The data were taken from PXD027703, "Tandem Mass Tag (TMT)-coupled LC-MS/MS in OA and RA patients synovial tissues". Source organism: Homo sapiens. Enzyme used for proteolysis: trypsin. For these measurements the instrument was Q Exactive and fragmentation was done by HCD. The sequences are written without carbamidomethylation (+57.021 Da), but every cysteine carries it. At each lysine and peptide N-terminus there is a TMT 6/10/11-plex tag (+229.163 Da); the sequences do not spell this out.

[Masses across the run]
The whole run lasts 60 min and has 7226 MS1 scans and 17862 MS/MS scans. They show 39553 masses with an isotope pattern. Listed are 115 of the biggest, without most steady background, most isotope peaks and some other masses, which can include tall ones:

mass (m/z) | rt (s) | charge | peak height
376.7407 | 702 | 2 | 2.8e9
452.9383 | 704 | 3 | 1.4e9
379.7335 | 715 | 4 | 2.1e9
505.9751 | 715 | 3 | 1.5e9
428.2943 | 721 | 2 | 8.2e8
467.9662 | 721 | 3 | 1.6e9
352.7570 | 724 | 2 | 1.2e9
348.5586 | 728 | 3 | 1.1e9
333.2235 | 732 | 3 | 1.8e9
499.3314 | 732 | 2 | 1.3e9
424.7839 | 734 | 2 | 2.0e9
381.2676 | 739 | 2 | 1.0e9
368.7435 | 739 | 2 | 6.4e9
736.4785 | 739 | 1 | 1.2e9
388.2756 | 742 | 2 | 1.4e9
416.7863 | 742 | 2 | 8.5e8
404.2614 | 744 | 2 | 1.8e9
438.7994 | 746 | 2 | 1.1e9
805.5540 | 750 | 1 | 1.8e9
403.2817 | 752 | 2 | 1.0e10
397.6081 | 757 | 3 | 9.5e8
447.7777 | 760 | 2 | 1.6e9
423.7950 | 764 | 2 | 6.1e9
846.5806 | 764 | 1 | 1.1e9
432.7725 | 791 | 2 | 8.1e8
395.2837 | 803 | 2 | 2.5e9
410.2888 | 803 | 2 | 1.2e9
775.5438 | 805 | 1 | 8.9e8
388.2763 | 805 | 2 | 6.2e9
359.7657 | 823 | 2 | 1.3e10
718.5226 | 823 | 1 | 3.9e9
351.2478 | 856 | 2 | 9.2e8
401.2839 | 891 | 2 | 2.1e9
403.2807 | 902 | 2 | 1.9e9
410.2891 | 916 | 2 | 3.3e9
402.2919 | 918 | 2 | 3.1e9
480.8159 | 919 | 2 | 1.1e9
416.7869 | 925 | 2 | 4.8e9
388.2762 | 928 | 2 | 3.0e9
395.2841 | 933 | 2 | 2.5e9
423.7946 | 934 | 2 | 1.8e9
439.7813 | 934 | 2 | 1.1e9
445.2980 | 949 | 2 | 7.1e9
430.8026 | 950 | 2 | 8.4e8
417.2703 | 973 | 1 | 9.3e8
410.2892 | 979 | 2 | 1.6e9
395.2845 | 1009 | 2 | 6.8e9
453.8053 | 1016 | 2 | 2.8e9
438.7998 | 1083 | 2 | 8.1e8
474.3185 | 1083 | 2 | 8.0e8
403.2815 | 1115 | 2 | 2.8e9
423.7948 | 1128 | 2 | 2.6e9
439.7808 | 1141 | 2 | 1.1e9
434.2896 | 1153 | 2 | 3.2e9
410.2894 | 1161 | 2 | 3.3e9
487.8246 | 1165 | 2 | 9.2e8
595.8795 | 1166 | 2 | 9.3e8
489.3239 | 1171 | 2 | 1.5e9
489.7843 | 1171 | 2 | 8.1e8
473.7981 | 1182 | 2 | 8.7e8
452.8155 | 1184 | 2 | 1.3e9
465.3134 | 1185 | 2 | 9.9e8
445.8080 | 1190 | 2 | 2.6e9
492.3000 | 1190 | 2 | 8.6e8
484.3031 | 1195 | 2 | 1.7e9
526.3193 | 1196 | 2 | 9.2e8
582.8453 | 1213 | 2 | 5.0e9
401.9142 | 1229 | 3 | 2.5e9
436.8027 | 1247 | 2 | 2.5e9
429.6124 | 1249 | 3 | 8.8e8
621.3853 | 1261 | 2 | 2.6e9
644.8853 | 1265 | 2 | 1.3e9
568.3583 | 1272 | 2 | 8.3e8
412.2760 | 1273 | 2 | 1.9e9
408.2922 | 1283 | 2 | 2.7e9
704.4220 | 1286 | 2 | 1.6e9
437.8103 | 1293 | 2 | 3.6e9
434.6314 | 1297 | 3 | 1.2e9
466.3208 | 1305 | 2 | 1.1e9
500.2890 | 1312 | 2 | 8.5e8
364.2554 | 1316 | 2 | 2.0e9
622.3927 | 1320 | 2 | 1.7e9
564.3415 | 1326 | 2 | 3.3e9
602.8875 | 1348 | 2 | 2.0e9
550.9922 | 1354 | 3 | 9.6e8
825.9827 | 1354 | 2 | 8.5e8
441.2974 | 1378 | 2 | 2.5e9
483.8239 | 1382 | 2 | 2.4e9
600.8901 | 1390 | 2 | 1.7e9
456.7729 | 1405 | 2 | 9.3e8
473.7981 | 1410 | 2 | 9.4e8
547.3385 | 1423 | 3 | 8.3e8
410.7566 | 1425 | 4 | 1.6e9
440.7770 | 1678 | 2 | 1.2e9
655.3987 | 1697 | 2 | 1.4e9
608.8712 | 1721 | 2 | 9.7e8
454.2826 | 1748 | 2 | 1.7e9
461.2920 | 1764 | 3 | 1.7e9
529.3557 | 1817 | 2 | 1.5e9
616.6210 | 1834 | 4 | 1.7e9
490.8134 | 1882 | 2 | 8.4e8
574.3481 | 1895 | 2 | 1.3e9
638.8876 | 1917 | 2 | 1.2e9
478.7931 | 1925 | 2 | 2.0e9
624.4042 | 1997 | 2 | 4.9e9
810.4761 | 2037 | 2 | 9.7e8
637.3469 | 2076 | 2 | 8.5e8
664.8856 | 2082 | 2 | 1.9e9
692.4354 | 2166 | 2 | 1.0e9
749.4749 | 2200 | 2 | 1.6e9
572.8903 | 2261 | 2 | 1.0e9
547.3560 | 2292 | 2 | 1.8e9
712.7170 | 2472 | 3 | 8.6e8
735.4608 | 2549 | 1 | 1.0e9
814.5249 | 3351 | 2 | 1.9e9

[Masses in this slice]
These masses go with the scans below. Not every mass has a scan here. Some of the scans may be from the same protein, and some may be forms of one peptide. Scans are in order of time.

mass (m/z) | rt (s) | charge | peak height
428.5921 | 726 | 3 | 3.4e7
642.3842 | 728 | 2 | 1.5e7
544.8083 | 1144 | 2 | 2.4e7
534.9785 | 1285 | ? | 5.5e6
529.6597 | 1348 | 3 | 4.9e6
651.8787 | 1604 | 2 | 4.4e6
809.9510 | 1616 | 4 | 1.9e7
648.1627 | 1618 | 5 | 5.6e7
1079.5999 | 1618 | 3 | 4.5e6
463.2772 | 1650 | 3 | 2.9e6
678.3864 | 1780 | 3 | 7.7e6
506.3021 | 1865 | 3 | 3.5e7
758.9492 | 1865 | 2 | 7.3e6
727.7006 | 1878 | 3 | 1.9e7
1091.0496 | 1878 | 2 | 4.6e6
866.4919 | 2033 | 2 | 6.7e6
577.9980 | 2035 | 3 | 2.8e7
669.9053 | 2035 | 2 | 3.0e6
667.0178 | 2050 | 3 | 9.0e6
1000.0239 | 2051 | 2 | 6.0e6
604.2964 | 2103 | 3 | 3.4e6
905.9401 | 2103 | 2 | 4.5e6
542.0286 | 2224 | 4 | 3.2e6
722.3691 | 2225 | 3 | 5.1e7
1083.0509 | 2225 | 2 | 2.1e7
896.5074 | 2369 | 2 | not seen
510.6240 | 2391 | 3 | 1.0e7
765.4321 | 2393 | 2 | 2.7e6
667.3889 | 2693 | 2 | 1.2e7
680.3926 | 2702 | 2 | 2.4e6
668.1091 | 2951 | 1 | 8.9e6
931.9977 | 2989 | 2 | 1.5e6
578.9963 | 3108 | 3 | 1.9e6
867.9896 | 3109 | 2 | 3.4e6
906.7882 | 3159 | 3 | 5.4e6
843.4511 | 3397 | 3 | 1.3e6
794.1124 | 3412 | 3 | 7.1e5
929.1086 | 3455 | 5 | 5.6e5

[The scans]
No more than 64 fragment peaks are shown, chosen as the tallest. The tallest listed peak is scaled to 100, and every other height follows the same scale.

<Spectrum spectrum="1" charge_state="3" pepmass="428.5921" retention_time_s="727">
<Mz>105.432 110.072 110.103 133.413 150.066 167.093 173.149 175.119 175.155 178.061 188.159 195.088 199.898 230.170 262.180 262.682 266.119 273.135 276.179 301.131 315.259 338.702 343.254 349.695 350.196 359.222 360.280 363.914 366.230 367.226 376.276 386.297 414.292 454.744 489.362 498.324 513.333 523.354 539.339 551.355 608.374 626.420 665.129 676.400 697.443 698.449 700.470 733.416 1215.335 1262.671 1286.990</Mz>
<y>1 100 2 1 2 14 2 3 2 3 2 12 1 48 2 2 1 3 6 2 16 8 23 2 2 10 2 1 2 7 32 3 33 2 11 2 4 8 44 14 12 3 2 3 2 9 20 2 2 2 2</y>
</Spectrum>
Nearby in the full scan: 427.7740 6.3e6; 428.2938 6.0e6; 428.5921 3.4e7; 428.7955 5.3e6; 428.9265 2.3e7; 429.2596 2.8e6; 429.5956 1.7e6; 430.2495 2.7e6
Best candidate: IAHGHYK (0.99)
From: C4b-binding protein alpha chain (C4BPA, P04003)
Annotation: {"376.276": "y_1", "539.339": "y_2", "676.400": "y_3", "338.702": "y_3^2+", "733.416": "y_4", "343.254": "b_1", "414.292": "b_2", "551.355": "b_3", "276.179": "b_3^2+", "608.374": "b_4", "315.259": "a_1", "386.297": "a_2", "523.354": "a_3", "167.093": "int HG-CO", "195.088": "int HG", "273.135": "int HY-CO", "301.131": "int HY", "110.072": "immonium H", "230.170": "whole tag"}

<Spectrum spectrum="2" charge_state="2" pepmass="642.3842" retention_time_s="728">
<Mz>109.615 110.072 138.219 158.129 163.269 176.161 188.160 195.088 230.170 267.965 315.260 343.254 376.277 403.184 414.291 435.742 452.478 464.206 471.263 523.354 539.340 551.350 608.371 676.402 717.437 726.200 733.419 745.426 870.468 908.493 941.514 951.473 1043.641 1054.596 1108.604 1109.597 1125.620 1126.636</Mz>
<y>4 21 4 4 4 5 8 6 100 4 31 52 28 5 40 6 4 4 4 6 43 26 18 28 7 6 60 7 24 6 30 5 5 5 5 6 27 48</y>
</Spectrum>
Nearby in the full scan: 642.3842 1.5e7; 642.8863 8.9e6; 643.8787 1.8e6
The same neutral mass as scan 1, at another charge and at about the same time. Recurring here: that scan's b_1, b_2, b_3, b_4, y_1, y_2, y_3 and y_4.
Best candidate: IAHGHYK (0.99)
From: C4b-binding protein alpha chain (C4BPA, P04003)
Annotation: {"376.277": "y_1", "539.340": "y_2", "676.402": "y_3", "733.419": "y_4", "435.742": "y_5^2+", "941.514": "y_6", "471.263": "y_6^2+", "343.254": "b_1", "414.291": "b_2", "551.350": "b_3", "608.371": "b_4", "745.426": "b_5", "908.493": "b_6", "315.260": "a_1", "523.354": "a_3", "717.437": "a_5", "195.088": "int HG", "403.184": "int AHGH", "110.072": "immonium H", "230.170": "whole tag"}

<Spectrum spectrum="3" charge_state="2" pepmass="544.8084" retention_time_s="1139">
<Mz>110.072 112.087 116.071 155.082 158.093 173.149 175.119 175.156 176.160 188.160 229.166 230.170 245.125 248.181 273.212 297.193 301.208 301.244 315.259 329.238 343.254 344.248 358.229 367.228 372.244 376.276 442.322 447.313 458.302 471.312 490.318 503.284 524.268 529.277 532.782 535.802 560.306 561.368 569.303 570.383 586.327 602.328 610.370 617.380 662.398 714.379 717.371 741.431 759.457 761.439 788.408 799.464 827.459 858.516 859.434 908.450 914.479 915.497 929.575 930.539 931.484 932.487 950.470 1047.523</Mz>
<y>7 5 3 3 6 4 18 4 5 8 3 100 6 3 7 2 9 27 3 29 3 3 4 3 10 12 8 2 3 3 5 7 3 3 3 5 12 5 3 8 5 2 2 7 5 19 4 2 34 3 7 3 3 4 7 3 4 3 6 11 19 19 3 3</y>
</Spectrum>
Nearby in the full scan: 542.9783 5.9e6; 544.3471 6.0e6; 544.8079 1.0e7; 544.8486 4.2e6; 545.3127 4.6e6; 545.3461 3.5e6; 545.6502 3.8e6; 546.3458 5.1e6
Best candidate: AAMGPGISR (0.99)
From: Phosphopentomutase (PGM2, Q96G03)
Annotation: {"175.119": "y_1", "586.327": "y_6", "717.371": "y_7", "788.408": "y_8", "301.208": "b_1", "372.244": "b_2", "503.284": "b_3", "560.306": "b_4", "714.379": "b_6", "827.459": "b_7", "158.093": "y_1-NH3", "245.125": "y_2-NH3", "569.303": "y_6-NH3", "273.212": "a_1", "344.248": "a_2", "799.464": "a_7", "535.802": "parent-H2O^2+", "112.087": "immonium R-NH3", "230.170": "whole tag"}

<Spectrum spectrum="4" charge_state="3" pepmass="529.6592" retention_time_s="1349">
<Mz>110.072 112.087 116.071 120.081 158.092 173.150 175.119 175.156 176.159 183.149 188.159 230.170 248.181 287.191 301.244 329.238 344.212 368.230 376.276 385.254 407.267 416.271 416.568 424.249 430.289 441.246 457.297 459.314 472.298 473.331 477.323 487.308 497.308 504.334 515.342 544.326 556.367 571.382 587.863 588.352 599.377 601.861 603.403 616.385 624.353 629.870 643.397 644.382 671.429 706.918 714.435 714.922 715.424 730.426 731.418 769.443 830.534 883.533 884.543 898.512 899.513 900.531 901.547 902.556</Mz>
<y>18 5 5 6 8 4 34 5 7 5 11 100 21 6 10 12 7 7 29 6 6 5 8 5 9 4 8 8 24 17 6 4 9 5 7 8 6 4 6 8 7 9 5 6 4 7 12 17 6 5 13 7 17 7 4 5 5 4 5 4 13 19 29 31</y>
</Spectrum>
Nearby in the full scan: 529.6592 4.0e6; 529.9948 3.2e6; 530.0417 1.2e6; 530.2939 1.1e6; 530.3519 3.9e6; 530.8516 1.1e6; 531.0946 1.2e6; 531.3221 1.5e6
Best candidate: VTVDSNKPIR (0.99)
From: STE20-like serine/threonine-protein kinase (SLK, Q9H2G2)
Annotation: {"175.119": "y_1", "385.254": "y_3", "472.298": "y_6^2+", "629.870": "y_9^2+", "329.238": "b_1", "430.289": "b_2", "644.382": "b_4", "731.418": "b_5", "601.861": "b_7^2+", "158.092": "y_1-NH3", "368.230": "y_3-NH3", "301.244": "a_1", "616.385": "a_4", "112.087": "immonium R-NH3", "230.170": "whole tag"}

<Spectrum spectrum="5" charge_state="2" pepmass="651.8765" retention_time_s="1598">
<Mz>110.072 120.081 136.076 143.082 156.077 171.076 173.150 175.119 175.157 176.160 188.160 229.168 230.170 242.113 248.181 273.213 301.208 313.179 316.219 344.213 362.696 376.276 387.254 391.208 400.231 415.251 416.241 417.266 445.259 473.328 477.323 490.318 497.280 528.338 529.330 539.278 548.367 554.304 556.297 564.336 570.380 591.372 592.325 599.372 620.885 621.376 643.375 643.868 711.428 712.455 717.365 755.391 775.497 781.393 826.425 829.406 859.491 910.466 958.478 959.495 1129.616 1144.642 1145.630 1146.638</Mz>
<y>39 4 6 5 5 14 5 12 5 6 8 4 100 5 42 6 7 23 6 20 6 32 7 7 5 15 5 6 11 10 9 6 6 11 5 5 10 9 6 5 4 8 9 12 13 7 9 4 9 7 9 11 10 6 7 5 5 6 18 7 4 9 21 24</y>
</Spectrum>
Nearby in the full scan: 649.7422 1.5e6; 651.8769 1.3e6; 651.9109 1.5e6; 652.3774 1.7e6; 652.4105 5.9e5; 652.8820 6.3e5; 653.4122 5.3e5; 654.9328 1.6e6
Best candidate: NTFYATK (0.98)
From: Stress-70 protein, mitochondrial (HSPA9, P38646)
Annotation: {"376.276": "y_1", "477.323": "y_2", "548.367": "y_3", "711.428": "y_4", "344.213": "b_1", "445.259": "b_2", "592.325": "b_3", "755.391": "b_4", "826.425": "b_5", "910.466": "b_6-NH3", "316.219": "a_1", "417.266": "a_2", "564.336": "a_3", "643.375": "parent-NH3^2+", "120.081": "immonium F", "136.076": "immonium Y", "230.170": "whole tag"}

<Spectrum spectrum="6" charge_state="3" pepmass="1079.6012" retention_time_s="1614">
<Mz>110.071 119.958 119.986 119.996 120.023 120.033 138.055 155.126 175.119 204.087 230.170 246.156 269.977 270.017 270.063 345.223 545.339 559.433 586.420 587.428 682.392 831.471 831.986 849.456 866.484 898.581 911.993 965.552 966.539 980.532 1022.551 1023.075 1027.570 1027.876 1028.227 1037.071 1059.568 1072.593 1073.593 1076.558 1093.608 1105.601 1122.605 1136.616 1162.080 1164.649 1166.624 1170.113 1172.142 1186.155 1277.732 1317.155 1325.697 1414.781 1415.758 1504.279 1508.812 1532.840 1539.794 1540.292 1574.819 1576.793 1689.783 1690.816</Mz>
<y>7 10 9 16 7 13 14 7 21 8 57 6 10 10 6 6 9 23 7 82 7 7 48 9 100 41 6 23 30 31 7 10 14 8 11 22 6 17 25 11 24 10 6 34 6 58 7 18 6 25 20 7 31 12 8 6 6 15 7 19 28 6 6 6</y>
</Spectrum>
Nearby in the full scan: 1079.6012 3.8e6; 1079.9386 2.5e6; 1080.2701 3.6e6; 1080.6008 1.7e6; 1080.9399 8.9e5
Best candidate: KPVDEYKDCHLAQVPSHTVVAR (0.99)
From: Serotransferrin (TF, P02787)
Annotation: {"175.119": "y_1", "246.156": "y_2", "345.223": "y_3", "545.339": "y_5", "682.392": "y_6", "866.484": "y_8", "965.552": "y_9", "1093.608": "y_10", "1164.649": "y_11", "1277.732": "y_12", "1414.781": "y_13", "1574.819": "y_14", "1170.113": "y_18^2+", "1325.697": "y_21^2+", "587.428": "b_1", "898.581": "b_4", "831.986": "b_8^2+", "911.993": "b_9^2+", "980.532": "b_10^2+", "1037.071": "b_11^2+", "1072.593": "b_12^2+", "1136.616": "b_13^2+", "1186.155": "b_14^2+", "849.456": "y_8-NH3", "1317.155": "y_21-NH3^2+", "559.433": "a_1", "1073.593": "parent-H2O^3+", "110.071": "immonium H", "230.170": "whole tag"}

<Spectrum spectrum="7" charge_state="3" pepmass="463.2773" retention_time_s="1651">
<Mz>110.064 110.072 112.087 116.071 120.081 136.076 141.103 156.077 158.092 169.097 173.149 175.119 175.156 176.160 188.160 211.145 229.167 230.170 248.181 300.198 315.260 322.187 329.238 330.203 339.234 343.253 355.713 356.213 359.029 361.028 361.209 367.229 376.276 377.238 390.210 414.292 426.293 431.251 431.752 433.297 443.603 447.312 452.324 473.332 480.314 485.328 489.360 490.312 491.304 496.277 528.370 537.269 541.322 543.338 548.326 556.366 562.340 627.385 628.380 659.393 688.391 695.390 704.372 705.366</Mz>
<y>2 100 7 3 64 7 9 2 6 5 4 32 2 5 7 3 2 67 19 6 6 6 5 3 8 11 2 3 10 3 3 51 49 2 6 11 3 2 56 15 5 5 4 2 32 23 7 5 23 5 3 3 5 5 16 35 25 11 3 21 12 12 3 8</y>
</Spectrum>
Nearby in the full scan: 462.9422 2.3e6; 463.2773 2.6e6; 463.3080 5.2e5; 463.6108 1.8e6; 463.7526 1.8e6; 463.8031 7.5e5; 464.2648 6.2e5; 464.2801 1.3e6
Best candidate: LAAAHFDGK (0.99)
From: NmrA-like family domain-containing protein 1 (NMRAL1, Q9HBL8)
Annotation: {"376.276": "y_1", "433.297": "y_2", "548.326": "y_3", "695.390": "y_4", "343.253": "b_1", "414.292": "b_2", "485.328": "b_3", "556.366": "b_4", "315.260": "a_1", "528.370": "a_4", "110.072": "immonium H", "120.081": "immonium F", "230.170": "whole tag"}

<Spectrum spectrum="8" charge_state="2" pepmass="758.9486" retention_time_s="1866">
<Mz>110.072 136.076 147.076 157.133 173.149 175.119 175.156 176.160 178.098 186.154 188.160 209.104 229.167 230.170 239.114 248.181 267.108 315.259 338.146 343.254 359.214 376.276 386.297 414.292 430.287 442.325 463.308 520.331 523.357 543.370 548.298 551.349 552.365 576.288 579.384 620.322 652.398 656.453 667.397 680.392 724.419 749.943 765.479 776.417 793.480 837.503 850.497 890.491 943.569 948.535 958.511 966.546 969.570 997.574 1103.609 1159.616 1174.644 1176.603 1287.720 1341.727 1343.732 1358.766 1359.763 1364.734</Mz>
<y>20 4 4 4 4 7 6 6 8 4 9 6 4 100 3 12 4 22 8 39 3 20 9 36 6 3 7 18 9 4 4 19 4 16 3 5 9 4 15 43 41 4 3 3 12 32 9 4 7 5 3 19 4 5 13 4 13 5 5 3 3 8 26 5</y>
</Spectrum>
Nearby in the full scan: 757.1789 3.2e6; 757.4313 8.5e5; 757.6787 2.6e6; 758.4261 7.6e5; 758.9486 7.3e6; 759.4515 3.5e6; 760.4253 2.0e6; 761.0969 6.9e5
Best candidate: LAHEIGFGSK (0.99)
From: Parkinson disease protein 7 (PARK7, Q99497)
Annotation: {"376.276": "y_1", "463.308": "y_2", "520.331": "y_3", "667.397": "y_4", "724.419": "y_5", "837.503": "y_6", "966.546": "y_7", "1103.609": "y_8", "1174.644": "y_9", "343.254": "b_1", "414.292": "b_2", "551.349": "b_3", "680.392": "b_4", "793.480": "b_5", "850.497": "b_6", "997.574": "b_7", "948.535": "y_7-H2O", "315.259": "a_1", "386.297": "a_2", "523.357": "a_3", "652.398": "a_4", "765.479": "a_5", "969.570": "a_7", "749.943": "parent-H2O^2+", "209.104": "int AH", "239.114": "int HE-CO", "267.108": "int HE", "338.146": "int AHE", "110.072": "immonium H", "230.170": "whole tag"}

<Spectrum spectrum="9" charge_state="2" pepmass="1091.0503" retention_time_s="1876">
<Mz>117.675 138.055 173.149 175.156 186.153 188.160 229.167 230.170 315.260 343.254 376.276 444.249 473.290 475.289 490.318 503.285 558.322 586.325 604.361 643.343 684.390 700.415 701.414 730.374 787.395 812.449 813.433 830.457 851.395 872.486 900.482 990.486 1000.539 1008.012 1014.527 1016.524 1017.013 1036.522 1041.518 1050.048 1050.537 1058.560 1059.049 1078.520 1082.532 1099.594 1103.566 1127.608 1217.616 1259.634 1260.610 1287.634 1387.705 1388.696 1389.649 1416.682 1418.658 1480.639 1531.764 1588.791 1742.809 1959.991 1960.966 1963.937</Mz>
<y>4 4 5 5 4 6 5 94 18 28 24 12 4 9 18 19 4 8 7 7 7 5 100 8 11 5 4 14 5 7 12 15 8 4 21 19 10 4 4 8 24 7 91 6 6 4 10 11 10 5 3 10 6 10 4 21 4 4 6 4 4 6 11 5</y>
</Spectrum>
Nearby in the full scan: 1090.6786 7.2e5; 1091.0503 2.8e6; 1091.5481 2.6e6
Best candidate: LCM[Oxidation]GSGLNLCEPNNK (0.99)
From: Serotransferrin (TF, P02787)
Annotation: {"376.276": "y_1", "490.318": "y_2", "604.361": "y_3", "701.414": "y_4", "830.457": "y_5", "990.486": "y_6", "1103.566": "y_7", "1217.616": "y_8", "1531.764": "y_12", "343.254": "b_1", "503.285": "b_2", "851.395": "b_6", "1078.520": "b_8", "473.290": "y_2-NH3", "684.390": "y_4-NH3", "812.449": "y_5-H2O", "813.433": "y_5-NH3", "586.325": "b_3-CH4SO", "643.343": "b_4-CH4SO", "730.374": "b_5-CH4SO", "787.395": "b_6-CH4SO", "900.482": "b_7-CH4SO", "1014.527": "b_8-CH4SO", "1127.608": "b_9-CH4SO", "1287.634": "b_10-CH4SO", "1416.682": "b_11-CH4SO", "315.260": "a_1", "475.289": "a_2", "1059.049": "parent-CH4SO^2+", "1082.532": "parent-NH3^2+", "230.170": "whole tag"}

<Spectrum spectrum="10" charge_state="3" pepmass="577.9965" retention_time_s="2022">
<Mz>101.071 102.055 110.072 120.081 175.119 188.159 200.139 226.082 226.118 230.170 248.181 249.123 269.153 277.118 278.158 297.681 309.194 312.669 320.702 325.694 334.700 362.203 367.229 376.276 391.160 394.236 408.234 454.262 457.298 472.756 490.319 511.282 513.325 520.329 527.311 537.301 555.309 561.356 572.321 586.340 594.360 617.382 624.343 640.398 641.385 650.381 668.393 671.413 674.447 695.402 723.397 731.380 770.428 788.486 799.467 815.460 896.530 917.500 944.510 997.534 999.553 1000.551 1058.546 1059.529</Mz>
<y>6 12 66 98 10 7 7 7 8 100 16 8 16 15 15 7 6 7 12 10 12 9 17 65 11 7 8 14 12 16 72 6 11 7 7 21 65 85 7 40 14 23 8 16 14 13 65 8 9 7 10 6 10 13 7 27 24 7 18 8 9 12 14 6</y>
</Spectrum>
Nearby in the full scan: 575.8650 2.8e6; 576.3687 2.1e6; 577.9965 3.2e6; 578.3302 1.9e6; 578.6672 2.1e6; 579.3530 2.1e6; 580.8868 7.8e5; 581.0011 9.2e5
Best candidate: HSTIFENLANK (0.99)
From: Serotransferrin (TF, P02787)
Annotation: {"376.276": "y_1", "490.319": "y_2", "561.356": "y_3", "788.486": "y_5", "367.229": "b_1", "454.262": "b_2", "555.309": "b_3", "278.158": "b_3^2+", "668.393": "b_4", "334.700": "b_4^2+", "815.460": "b_5", "408.234": "b_5^2+", "944.510": "b_6", "472.756": "b_6^2+", "1058.546": "b_7", "537.301": "b_3-H2O", "269.153": "b_3-H2O^2+", "650.381": "b_4-H2O", "325.694": "b_4-H2O^2+", "527.311": "a_3", "640.398": "a_4", "572.321": "parent-NH3^3+", "249.123": "int FE-CO", "277.118": "int FE", "391.160": "int FEN", "102.055": "immonium E", "110.072": "immonium H", "120.081": "immonium F", "230.170": "whole tag"}

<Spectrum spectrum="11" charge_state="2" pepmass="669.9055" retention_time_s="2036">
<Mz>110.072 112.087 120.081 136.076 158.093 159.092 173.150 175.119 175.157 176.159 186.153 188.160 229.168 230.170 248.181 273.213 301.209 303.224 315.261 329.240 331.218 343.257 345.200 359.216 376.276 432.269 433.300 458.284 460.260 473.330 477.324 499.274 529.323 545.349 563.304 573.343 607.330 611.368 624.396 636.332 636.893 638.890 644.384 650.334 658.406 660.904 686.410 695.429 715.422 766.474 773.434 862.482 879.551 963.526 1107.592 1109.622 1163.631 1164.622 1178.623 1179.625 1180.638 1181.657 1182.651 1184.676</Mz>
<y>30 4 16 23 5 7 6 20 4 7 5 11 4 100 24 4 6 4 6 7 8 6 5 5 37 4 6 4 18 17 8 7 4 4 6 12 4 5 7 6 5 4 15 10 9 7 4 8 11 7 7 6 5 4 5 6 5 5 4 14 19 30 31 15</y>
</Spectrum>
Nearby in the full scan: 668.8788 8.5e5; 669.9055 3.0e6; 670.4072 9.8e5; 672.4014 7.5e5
Best candidate: TELAAFTK (0.99)
From: Protein S100-A11 (S100A11, P31949)
Annotation: {"376.276": "y_1", "477.324": "y_2", "624.396": "y_3", "695.429": "y_4", "766.474": "y_5", "879.551": "y_6", "331.218": "b_1", "460.260": "b_2", "573.343": "b_3", "644.384": "b_4", "715.422": "b_5", "862.482": "b_6", "963.526": "b_7", "303.224": "a_1", "432.269": "a_2", "545.349": "a_3", "660.904": "parent-H2O^2+", "120.081": "immonium F", "230.170": "whole tag"}

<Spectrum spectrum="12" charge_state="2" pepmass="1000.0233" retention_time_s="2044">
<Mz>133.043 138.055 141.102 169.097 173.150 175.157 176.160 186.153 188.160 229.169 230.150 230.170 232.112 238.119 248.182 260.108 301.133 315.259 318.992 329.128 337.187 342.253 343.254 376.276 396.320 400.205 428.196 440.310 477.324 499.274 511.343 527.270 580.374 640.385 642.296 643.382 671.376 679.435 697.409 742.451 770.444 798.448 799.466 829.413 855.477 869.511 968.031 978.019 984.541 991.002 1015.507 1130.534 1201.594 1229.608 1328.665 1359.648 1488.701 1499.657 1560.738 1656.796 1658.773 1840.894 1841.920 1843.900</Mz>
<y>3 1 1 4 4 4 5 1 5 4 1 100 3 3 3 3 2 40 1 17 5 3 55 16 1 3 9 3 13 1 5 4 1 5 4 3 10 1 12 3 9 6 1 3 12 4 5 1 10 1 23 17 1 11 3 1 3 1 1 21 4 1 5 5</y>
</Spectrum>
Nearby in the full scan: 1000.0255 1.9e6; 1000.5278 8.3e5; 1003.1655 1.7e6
Best candidate: LPACVVDCGTGYTK (0.99)
From: Actin-related protein 3 (ACTR3, P61158)
Annotation: {"376.276": "y_1", "477.324": "y_2", "640.385": "y_3", "697.409": "y_4", "798.448": "y_5", "855.477": "y_6", "1015.507": "y_7", "1130.534": "y_8", "1229.608": "y_9", "1328.665": "y_10", "1488.701": "y_11", "1656.796": "y_13", "343.254": "b_1", "440.310": "b_2", "511.343": "b_3", "671.376": "b_4", "770.444": "b_5", "869.511": "b_6", "984.541": "b_7", "1201.594": "b_9", "1359.648": "b_11", "315.259": "a_1", "643.382": "a_4", "742.451": "a_5", "141.102": "int PA-CO", "169.097": "int PA", "232.112": "int CV-CO", "260.108": "int CV", "329.128": "int PAC", "428.196": "int PACV", "642.296": "int PACVVD", "133.043": "immonium C(cam)", "230.170": "whole tag"}

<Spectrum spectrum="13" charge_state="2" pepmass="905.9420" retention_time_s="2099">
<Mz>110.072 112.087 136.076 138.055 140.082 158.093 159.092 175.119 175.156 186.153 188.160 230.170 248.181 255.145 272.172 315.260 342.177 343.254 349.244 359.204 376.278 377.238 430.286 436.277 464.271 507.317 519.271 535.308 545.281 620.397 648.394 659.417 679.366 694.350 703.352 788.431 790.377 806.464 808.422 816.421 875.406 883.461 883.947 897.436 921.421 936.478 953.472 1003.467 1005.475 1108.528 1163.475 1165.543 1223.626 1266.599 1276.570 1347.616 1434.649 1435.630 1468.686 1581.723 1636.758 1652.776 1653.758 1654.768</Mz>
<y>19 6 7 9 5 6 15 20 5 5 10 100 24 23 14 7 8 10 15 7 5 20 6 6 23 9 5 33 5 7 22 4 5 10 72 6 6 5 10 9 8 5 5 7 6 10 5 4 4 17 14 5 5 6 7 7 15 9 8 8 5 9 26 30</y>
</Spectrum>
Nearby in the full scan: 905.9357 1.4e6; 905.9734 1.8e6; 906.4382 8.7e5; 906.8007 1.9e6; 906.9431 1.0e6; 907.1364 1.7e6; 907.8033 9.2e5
Best candidate: FSAICQGDGTWSPR (0.99)
From: C4b-binding protein alpha chain (C4BPA, P04003)
Annotation: {"175.119": "y_1", "272.172": "y_2", "359.204": "y_3", "545.281": "y_4", "703.352": "y_6", "875.406": "y_8", "1003.467": "y_9", "1163.475": "y_10", "1276.570": "y_11", "1347.616": "y_12", "1434.649": "y_13", "377.238": "b_1", "464.271": "b_2", "535.308": "b_3", "648.394": "b_4", "808.422": "b_5", "936.478": "b_6", "1108.528": "b_8", "1165.543": "b_9", "1266.599": "b_10", "1636.758": "b_13", "158.093": "y_1-NH3", "255.145": "y_2-NH3", "342.177": "y_3-NH3", "1435.630": "b_11-NH3", "349.244": "a_1", "436.277": "a_2", "507.317": "a_3", "620.397": "a_4", "897.436": "parent-NH3^2+", "112.087": "immonium R-NH3", "159.092": "immonium W", "230.170": "whole tag"}

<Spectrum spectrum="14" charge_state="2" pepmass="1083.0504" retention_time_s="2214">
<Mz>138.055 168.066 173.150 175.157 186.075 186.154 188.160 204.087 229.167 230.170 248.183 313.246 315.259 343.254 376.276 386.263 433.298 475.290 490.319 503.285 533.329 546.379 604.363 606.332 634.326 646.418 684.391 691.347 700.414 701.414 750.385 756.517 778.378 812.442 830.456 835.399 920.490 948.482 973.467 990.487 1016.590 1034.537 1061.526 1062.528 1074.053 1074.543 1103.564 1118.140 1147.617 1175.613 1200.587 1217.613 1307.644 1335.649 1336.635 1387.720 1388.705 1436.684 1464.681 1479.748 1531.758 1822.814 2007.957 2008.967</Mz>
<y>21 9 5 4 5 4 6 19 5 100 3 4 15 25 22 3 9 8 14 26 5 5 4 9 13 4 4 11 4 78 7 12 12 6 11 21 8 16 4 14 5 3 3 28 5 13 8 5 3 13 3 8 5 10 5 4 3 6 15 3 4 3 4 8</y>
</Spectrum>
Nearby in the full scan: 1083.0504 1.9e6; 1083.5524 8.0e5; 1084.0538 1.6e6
Against scan 9, the neutral mass is about 16.00 Da lighter. Shared peaks include that scan's y_1, y_2, y_3, y_4, y_5, y_6, y_7 and y_8. Shifted by that mass: that scan's b_6 to 835.399, b_8 to 1062.528.
Best candidate: LCMGSGLNLCEPNNK (0.99)
From: Serotransferrin (TF, P02787)
Annotation: {"376.276": "y_1", "490.319": "y_2", "604.363": "y_3", "701.414": "y_4", "830.456": "y_5", "990.487": "y_6", "1103.564": "y_7", "1217.613": "y_8", "1387.720": "y_10", "343.254": "b_1", "503.285": "b_2", "634.326": "b_3", "691.347": "b_4", "778.378": "b_5", "835.399": "b_6", "948.482": "b_7", "1062.528": "b_8", "1175.613": "b_9", "1335.649": "b_10", "1464.681": "b_11", "684.391": "y_4-NH3", "812.442": "y_5-H2O", "973.467": "y_6-NH3", "1200.587": "y_8-NH3", "315.259": "a_1", "475.290": "a_2", "606.332": "a_3", "750.385": "a_5", "920.490": "a_7", "1034.537": "a_8", "1147.617": "a_9", "1307.644": "a_10", "1436.684": "a_11", "1074.053": "parent-H2O^2+", "1074.543": "parent-NH3^2+", "230.170": "whole tag"}

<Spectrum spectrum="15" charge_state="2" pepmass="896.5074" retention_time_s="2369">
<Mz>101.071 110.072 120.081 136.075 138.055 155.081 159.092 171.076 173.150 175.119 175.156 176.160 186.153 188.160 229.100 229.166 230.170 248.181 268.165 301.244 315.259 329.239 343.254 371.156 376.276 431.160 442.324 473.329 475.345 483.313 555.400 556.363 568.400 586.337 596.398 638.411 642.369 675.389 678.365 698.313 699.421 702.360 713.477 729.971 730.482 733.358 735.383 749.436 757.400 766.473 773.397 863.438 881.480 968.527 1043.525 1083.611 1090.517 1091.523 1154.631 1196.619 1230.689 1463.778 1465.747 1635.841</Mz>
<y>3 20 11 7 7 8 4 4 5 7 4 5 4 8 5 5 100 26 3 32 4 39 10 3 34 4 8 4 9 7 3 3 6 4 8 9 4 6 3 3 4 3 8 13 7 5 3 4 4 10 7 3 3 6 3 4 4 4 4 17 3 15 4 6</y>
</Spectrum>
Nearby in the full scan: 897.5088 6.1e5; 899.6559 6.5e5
Best candidate: VPGLPMSDQYVK (0.99)
From: AP-3 complex subunit delta-1 (AP3D1, O14617)
Annotation: {"376.276": "y_1", "475.345": "y_2", "638.411": "y_3", "766.473": "y_4", "968.527": "y_6", "1196.619": "y_8", "1463.778": "y_11", "329.239": "b_1", "483.313": "b_3", "596.398": "b_4", "749.436": "y_4-NH3", "301.244": "a_1", "568.400": "a_4", "268.165": "int PGL", "431.160": "int PMSD", "101.071": "immonium Q", "136.075": "immonium Y", "230.170": "whole tag"}

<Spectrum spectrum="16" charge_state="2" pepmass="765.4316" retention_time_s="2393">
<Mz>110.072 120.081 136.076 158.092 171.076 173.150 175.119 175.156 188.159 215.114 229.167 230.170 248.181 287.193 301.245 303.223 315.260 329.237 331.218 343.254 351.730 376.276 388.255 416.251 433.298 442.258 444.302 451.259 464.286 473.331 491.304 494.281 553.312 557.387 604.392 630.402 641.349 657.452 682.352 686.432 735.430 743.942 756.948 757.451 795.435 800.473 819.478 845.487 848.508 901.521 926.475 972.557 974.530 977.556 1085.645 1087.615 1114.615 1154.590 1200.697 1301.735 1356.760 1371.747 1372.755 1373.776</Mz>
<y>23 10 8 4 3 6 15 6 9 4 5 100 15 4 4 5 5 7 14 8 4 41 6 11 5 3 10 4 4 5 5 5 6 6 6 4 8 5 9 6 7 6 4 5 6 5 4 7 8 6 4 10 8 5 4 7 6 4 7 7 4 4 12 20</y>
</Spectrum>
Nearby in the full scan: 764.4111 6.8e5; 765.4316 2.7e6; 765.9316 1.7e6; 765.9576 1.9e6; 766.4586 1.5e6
Best candidate: WHELMLDK (0.99)
From: Acid ceramidase (ASAH1, Q13510)
Annotation: {"376.276": "y_1", "491.304": "y_2", "604.392": "y_3", "735.430": "y_4", "848.508": "y_5", "977.556": "y_6", "1114.615": "y_7", "416.251": "b_1", "553.312": "b_2", "682.352": "b_3", "795.435": "b_4", "926.475": "b_5", "1154.590": "b_7", "388.255": "a_1", "110.072": "immonium H", "230.170": "whole tag"}
Looks chimeric with: TLLENTAITIGR (2+, m/z 765.95): y_1 175.119, b_2 444.302, b_3 557.387, b_4 686.432, b_5 800.473, y_8 845.487, b_6 901.521, b_7 972.557, y_9 974.530, b_8 1085.645, y_10 1087.615, y_11 1200.697

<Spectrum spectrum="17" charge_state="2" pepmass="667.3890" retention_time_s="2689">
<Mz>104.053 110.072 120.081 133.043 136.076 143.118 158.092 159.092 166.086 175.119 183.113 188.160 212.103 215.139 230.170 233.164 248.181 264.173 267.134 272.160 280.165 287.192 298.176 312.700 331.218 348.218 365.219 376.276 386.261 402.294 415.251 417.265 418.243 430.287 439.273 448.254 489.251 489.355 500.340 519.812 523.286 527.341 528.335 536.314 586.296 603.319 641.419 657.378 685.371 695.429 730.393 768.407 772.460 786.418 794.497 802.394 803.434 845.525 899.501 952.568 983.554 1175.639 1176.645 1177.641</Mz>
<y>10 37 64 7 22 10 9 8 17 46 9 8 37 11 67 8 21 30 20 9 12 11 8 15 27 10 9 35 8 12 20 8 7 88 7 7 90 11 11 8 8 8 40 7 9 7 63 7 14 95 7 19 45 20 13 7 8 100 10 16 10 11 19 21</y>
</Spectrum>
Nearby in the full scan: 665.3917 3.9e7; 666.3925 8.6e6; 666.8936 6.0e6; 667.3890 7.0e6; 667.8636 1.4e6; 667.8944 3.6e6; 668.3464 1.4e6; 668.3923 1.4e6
Best candidate: GSDPVTIFLR (0.99)
From: V-set and immunoglobulin domain-containing protein 4 (VSIG4, Q9Y279)
Annotation: {"175.119": "y_1", "845.525": "y_7", "287.192": "b_1", "489.251": "b_3", "685.371": "b_5", "786.418": "b_6", "899.501": "b_7", "158.092": "y_1-NH3", "418.243": "y_3-NH3", "768.407": "b_6-H2O", "657.378": "a_5", "280.165": "int PVT-H2O", "298.176": "int PVT", "120.081": "immonium F", "230.170": "whole tag"}

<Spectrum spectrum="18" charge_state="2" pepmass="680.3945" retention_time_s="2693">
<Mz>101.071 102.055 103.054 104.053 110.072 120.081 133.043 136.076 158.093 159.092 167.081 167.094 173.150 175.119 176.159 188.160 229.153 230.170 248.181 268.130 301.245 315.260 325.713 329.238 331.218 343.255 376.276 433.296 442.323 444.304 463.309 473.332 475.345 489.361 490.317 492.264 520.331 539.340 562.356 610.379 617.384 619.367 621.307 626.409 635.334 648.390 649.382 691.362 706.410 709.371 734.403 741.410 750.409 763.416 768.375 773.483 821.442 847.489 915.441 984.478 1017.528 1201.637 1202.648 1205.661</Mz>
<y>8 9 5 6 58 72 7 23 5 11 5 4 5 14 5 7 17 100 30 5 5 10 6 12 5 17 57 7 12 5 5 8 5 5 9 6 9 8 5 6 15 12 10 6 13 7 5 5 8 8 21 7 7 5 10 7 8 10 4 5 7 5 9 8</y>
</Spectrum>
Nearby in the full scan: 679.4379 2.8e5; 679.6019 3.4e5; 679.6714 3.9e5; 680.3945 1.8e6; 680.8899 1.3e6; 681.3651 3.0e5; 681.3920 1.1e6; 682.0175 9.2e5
Best candidate: LFEMAYK (0.99)
From: Stress-70 protein, mitochondrial (HSPA9, P38646)
Annotation: {"376.276": "y_1", "539.340": "y_2", "610.379": "y_3", "741.410": "y_4", "1017.528": "y_6", "343.255": "b_1", "490.317": "b_2", "619.367": "b_3", "750.409": "b_4", "821.442": "b_5", "315.260": "a_1", "102.055": "immonium E", "104.053": "immonium M", "120.081": "immonium F", "136.076": "immonium Y", "230.170": "whole tag"}

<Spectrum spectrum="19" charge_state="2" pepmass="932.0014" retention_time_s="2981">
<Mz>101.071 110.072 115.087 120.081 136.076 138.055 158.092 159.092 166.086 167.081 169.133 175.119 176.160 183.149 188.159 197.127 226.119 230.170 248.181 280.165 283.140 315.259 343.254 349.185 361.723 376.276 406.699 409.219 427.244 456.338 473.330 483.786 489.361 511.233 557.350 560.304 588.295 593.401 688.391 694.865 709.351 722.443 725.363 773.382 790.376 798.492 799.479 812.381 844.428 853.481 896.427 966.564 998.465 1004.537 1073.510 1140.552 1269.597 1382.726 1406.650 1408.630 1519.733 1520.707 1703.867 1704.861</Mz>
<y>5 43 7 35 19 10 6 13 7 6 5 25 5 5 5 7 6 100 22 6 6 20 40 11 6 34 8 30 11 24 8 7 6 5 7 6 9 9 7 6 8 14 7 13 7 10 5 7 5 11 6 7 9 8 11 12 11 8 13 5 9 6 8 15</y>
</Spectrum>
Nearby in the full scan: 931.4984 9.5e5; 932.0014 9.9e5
Best candidate: LLHEMILVCDAYR at M+1 (0.99)
From: Coatomer subunit beta (COPB1, P53618)
Annotation: {"175.119": "y_1", "409.219": "y_3", "896.427": "y_7", "1140.552": "y_9", "1269.597": "y_10", "1406.650": "y_11", "1519.733": "y_12", "343.254": "b_1", "456.338": "b_2", "593.401": "b_3", "722.443": "b_4", "853.481": "b_5", "966.564": "b_6", "483.786": "b_6^2+", "158.092": "y_1-NH3", "315.259": "a_1", "511.233": "int LHEM", "110.072": "immonium H", "136.076": "immonium Y", "230.170": "whole tag"}

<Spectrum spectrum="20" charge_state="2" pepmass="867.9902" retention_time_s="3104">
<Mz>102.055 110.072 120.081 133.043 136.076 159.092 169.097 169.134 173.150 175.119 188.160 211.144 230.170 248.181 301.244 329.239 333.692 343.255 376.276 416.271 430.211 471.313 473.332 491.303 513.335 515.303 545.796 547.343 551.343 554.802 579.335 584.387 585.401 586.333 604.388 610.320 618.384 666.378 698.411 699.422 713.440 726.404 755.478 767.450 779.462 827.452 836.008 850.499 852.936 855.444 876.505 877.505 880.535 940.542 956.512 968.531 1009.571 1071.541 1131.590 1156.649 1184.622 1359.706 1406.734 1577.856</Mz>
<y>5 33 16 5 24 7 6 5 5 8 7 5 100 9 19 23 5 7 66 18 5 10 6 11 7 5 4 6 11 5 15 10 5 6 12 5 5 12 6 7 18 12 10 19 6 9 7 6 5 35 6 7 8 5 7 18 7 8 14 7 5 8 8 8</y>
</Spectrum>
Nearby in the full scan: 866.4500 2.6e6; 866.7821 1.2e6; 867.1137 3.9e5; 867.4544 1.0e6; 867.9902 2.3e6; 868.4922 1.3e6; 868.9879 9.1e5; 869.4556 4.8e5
Best candidate: VSYFEIYLDK (0.99)
From: Kinesin-1 heavy chain (KIF5B, P33176) (or a close relative)
Annotation: {"376.276": "y_1", "491.303": "y_2", "604.388": "y_3", "767.450": "y_4", "880.535": "y_5", "1009.571": "y_6", "1156.649": "y_7", "1406.734": "y_9", "329.239": "b_1", "416.271": "b_2", "579.335": "b_3", "726.404": "b_4", "855.444": "b_5", "968.531": "b_6", "1131.590": "b_7", "1359.706": "b_9", "301.244": "a_1", "551.343": "a_3", "698.411": "a_4", "827.452": "a_5", "102.055": "immonium E", "120.081": "immonium F", "136.076": "immonium Y", "230.170": "whole tag"}

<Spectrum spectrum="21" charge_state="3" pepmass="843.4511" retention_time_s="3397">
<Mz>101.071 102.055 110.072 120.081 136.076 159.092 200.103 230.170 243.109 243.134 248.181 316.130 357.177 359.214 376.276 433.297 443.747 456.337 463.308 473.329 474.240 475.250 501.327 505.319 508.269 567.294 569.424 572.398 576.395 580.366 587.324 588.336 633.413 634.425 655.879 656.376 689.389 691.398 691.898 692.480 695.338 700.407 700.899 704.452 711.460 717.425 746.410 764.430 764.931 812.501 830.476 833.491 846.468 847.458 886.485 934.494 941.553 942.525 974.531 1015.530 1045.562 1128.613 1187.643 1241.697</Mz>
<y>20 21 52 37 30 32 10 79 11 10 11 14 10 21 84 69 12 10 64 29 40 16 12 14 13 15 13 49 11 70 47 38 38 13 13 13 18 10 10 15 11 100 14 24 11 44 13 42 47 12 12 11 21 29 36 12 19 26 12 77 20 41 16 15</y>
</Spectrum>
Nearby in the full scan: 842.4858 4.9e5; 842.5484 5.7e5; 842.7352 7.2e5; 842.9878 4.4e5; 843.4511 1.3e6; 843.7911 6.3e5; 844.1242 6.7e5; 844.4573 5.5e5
Best candidate: EDLIWELLNQAQEHFGK (0.90)
From: Serotransferrin (TF, P02787)
Annotation: {"376.276": "y_1", "433.297": "y_2", "580.366": "y_3", "717.425": "y_4", "846.468": "y_5", "974.531": "y_6", "1045.562": "y_7", "359.214": "b_1", "474.240": "b_2", "587.324": "b_3", "700.407": "b_4", "886.485": "b_5", "1015.530": "b_6", "1128.613": "b_7", "1241.697": "b_8", "200.103": "int QA", "243.109": "int NQ", "243.134": "int EL", "316.130": "int WE", "101.071": "immonium Q", "102.055": "immonium E", "110.072": "immonium H", "120.081": "immonium F", "159.092": "immonium W", "230.170": "whole tag"}

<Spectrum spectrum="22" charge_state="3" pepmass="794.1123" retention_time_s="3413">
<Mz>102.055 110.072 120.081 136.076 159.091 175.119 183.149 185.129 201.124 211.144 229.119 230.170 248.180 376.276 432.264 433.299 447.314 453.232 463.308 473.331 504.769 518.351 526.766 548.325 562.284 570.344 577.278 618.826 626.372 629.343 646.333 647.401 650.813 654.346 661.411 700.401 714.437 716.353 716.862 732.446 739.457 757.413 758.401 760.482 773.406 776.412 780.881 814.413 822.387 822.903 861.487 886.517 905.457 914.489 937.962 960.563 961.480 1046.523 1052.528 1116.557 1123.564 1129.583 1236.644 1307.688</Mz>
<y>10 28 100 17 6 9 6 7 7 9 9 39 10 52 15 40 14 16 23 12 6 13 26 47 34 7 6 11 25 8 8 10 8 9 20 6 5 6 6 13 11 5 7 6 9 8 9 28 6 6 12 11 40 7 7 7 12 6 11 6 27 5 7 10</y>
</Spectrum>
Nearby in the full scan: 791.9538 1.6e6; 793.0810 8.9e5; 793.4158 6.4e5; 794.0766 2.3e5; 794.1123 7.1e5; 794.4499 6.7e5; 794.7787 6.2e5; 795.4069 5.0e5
Best candidate: GPGTSFEFALAIVEALN[Deamidated]GK (0.99)
From: Parkinson disease protein 7 (PARK7, Q99497)
Annotation: {"376.276": "y_1", "433.299": "y_2", "548.325": "y_3", "661.411": "y_4", "732.446": "y_5", "861.487": "y_6", "960.563": "y_7", "629.343": "b_5", "776.412": "b_6", "905.457": "b_7", "1052.528": "b_8", "1123.564": "b_9", "1236.644": "b_10", "1307.688": "b_11", "758.401": "b_6-H2O", "185.129": "int AL", "201.124": "int VE-CO", "229.119": "int VE", "102.055": "immonium E", "120.081": "immonium F", "230.170": "whole tag"}

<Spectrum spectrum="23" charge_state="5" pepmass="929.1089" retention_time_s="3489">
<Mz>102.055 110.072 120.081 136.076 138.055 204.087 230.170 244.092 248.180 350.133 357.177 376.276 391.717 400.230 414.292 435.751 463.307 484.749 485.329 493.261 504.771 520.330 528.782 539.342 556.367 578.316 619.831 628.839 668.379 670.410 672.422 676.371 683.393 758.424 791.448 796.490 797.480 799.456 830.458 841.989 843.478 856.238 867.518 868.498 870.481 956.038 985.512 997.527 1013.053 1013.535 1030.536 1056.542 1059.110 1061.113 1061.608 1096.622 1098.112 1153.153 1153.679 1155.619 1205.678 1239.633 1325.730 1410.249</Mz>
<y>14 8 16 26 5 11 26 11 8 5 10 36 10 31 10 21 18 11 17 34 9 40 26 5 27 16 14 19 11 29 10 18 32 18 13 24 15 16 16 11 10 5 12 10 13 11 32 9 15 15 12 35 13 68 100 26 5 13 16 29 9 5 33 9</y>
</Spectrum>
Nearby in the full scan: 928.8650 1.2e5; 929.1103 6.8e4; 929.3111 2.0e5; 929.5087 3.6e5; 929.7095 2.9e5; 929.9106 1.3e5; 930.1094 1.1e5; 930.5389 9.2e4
Best candidate: AIAANEADAVTLDAGLVYDAYLAPNNLKPVVAEFYGSK (0.99)
From: Serotransferrin (TF, P02787)
Annotation: {"376.276": "y_1", "463.307": "y_2", "520.330": "y_3", "683.393": "y_4", "830.458": "y_5", "1030.536": "y_7", "1325.730": "y_10", "841.989": "y_11^2+", "1061.113": "y_15^2+", "1096.622": "y_16^2+", "1153.153": "y_17^2+", "414.292": "b_2", "485.329": "b_3", "556.367": "b_4", "670.410": "b_5", "799.456": "b_6", "870.481": "b_7", "985.512": "b_8", "1056.542": "b_9", "1155.619": "b_10", "1239.633": "b_11-NH3", "244.092": "int NE", "350.133": "int YDA", "357.177": "int ADAV", "796.490": "int PNNLK", "102.055": "immonium E", "120.081": "immonium F", "136.076": "immonium Y", "230.170": "whole tag", "1061.608": "y_15^2+ 13C"}

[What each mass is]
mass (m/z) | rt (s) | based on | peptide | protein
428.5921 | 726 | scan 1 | IAHGHYK | C4BPA
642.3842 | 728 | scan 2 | IAHGHYK | C4BPA
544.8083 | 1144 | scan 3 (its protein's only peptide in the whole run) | AAMGPGISR | PGM2 (rests on one peptide)
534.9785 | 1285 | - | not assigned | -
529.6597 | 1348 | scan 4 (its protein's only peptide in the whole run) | VTVDSNKPIR | SLK (rests on one peptide)
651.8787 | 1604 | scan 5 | NTFYATK | HSPA9
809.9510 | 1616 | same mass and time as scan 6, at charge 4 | KPVDEYKDCHLAQVPSHTVVAR | TF
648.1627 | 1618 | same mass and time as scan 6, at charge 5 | KPVDEYKDCHLAQVPSHTVVAR | TF
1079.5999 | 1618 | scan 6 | KPVDEYKDCHLAQVPSHTVVAR | TF
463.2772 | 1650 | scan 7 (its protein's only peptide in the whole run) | LAAAHFDGK | NMRAL1 (rests on one peptide)
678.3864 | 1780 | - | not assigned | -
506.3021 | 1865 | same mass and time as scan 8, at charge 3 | LAHEIGFGSK | PARK7
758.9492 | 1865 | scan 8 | LAHEIGFGSK | PARK7
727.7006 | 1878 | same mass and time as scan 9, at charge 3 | LCM[Oxidation]GSGLNLCEPNNK | TF
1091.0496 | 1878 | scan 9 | LCM[Oxidation]GSGLNLCEPNNK | TF
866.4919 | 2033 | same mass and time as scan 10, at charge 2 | HSTIFENLANK | TF
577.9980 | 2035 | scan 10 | HSTIFENLANK | TF
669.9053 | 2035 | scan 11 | TELAAFTK | S100A11
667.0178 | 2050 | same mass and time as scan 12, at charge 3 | LPACVVDCGTGYTK | ACTR3
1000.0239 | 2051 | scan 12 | LPACVVDCGTGYTK | ACTR3
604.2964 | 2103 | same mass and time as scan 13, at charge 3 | FSAICQGDGTWSPR | C4BPA
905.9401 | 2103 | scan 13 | FSAICQGDGTWSPR | C4BPA
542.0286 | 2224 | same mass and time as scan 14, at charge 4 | LCMGSGLNLCEPNNK | TF
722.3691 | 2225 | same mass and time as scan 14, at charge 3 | LCMGSGLNLCEPNNK | TF
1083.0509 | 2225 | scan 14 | LCMGSGLNLCEPNNK | TF
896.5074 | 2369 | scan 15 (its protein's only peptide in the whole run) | VPGLPMSDQYVK | AP3D1 (rests on one peptide)
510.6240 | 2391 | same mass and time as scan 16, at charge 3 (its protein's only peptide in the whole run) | WHELMLDK | ASAH1 (rests on one peptide)
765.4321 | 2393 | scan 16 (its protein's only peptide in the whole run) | WHELMLDK | ASAH1 (rests on one peptide)
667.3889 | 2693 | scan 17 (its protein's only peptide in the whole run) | GSDPVTIFLR | VSIG4 (rests on one peptide)
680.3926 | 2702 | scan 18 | LFEMAYK | HSPA9
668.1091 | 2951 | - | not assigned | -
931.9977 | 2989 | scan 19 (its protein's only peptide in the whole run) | LLHEMILVCDAYR at M+1 | COPB1 (rests on one peptide)
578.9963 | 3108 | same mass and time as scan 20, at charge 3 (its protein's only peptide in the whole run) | VSYFEIYLDK | KIF5B (or a close relative) (rests on one peptide)
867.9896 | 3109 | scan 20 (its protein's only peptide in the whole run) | VSYFEIYLDK | KIF5B (or a close relative) (rests on one peptide)
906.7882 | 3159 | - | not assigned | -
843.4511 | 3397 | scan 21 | EDLIWELLNQAQEHFGK | TF
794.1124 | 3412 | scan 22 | GPGTSFEFALAIVEALN[Deamidated]GK | PARK7
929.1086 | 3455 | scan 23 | AIAANEADAVTLDAGLVYDAYLAPNNLKPVVAEFYGSK | TF

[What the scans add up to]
- Scans 1, 2 and 13: 2 peptides of C4b-binding protein alpha chain (C4BPA, P04003). These scans cover residues 405-418 and 432-438 of its 597 residues.
- Scans 5 and 18: 2 peptides of Stress-70 protein, mitochondrial (HSPA9, P38646). These scans cover residues 115-121 and 647-653 of its 679 residues.
- Scans 6, 9, 10, 14, 21 and 23: 5 peptides of Serotransferrin (TF, P02787). These scans cover residues 70-107, 226-236, 252-273, 279-295 and 516-530 of its 698 residues.
- Scans 8 and 22: 2 peptides of Parkinson disease protein 7 (PARK7, Q99497). These scans cover residues 113-122 and 157-175 of its 189 residues.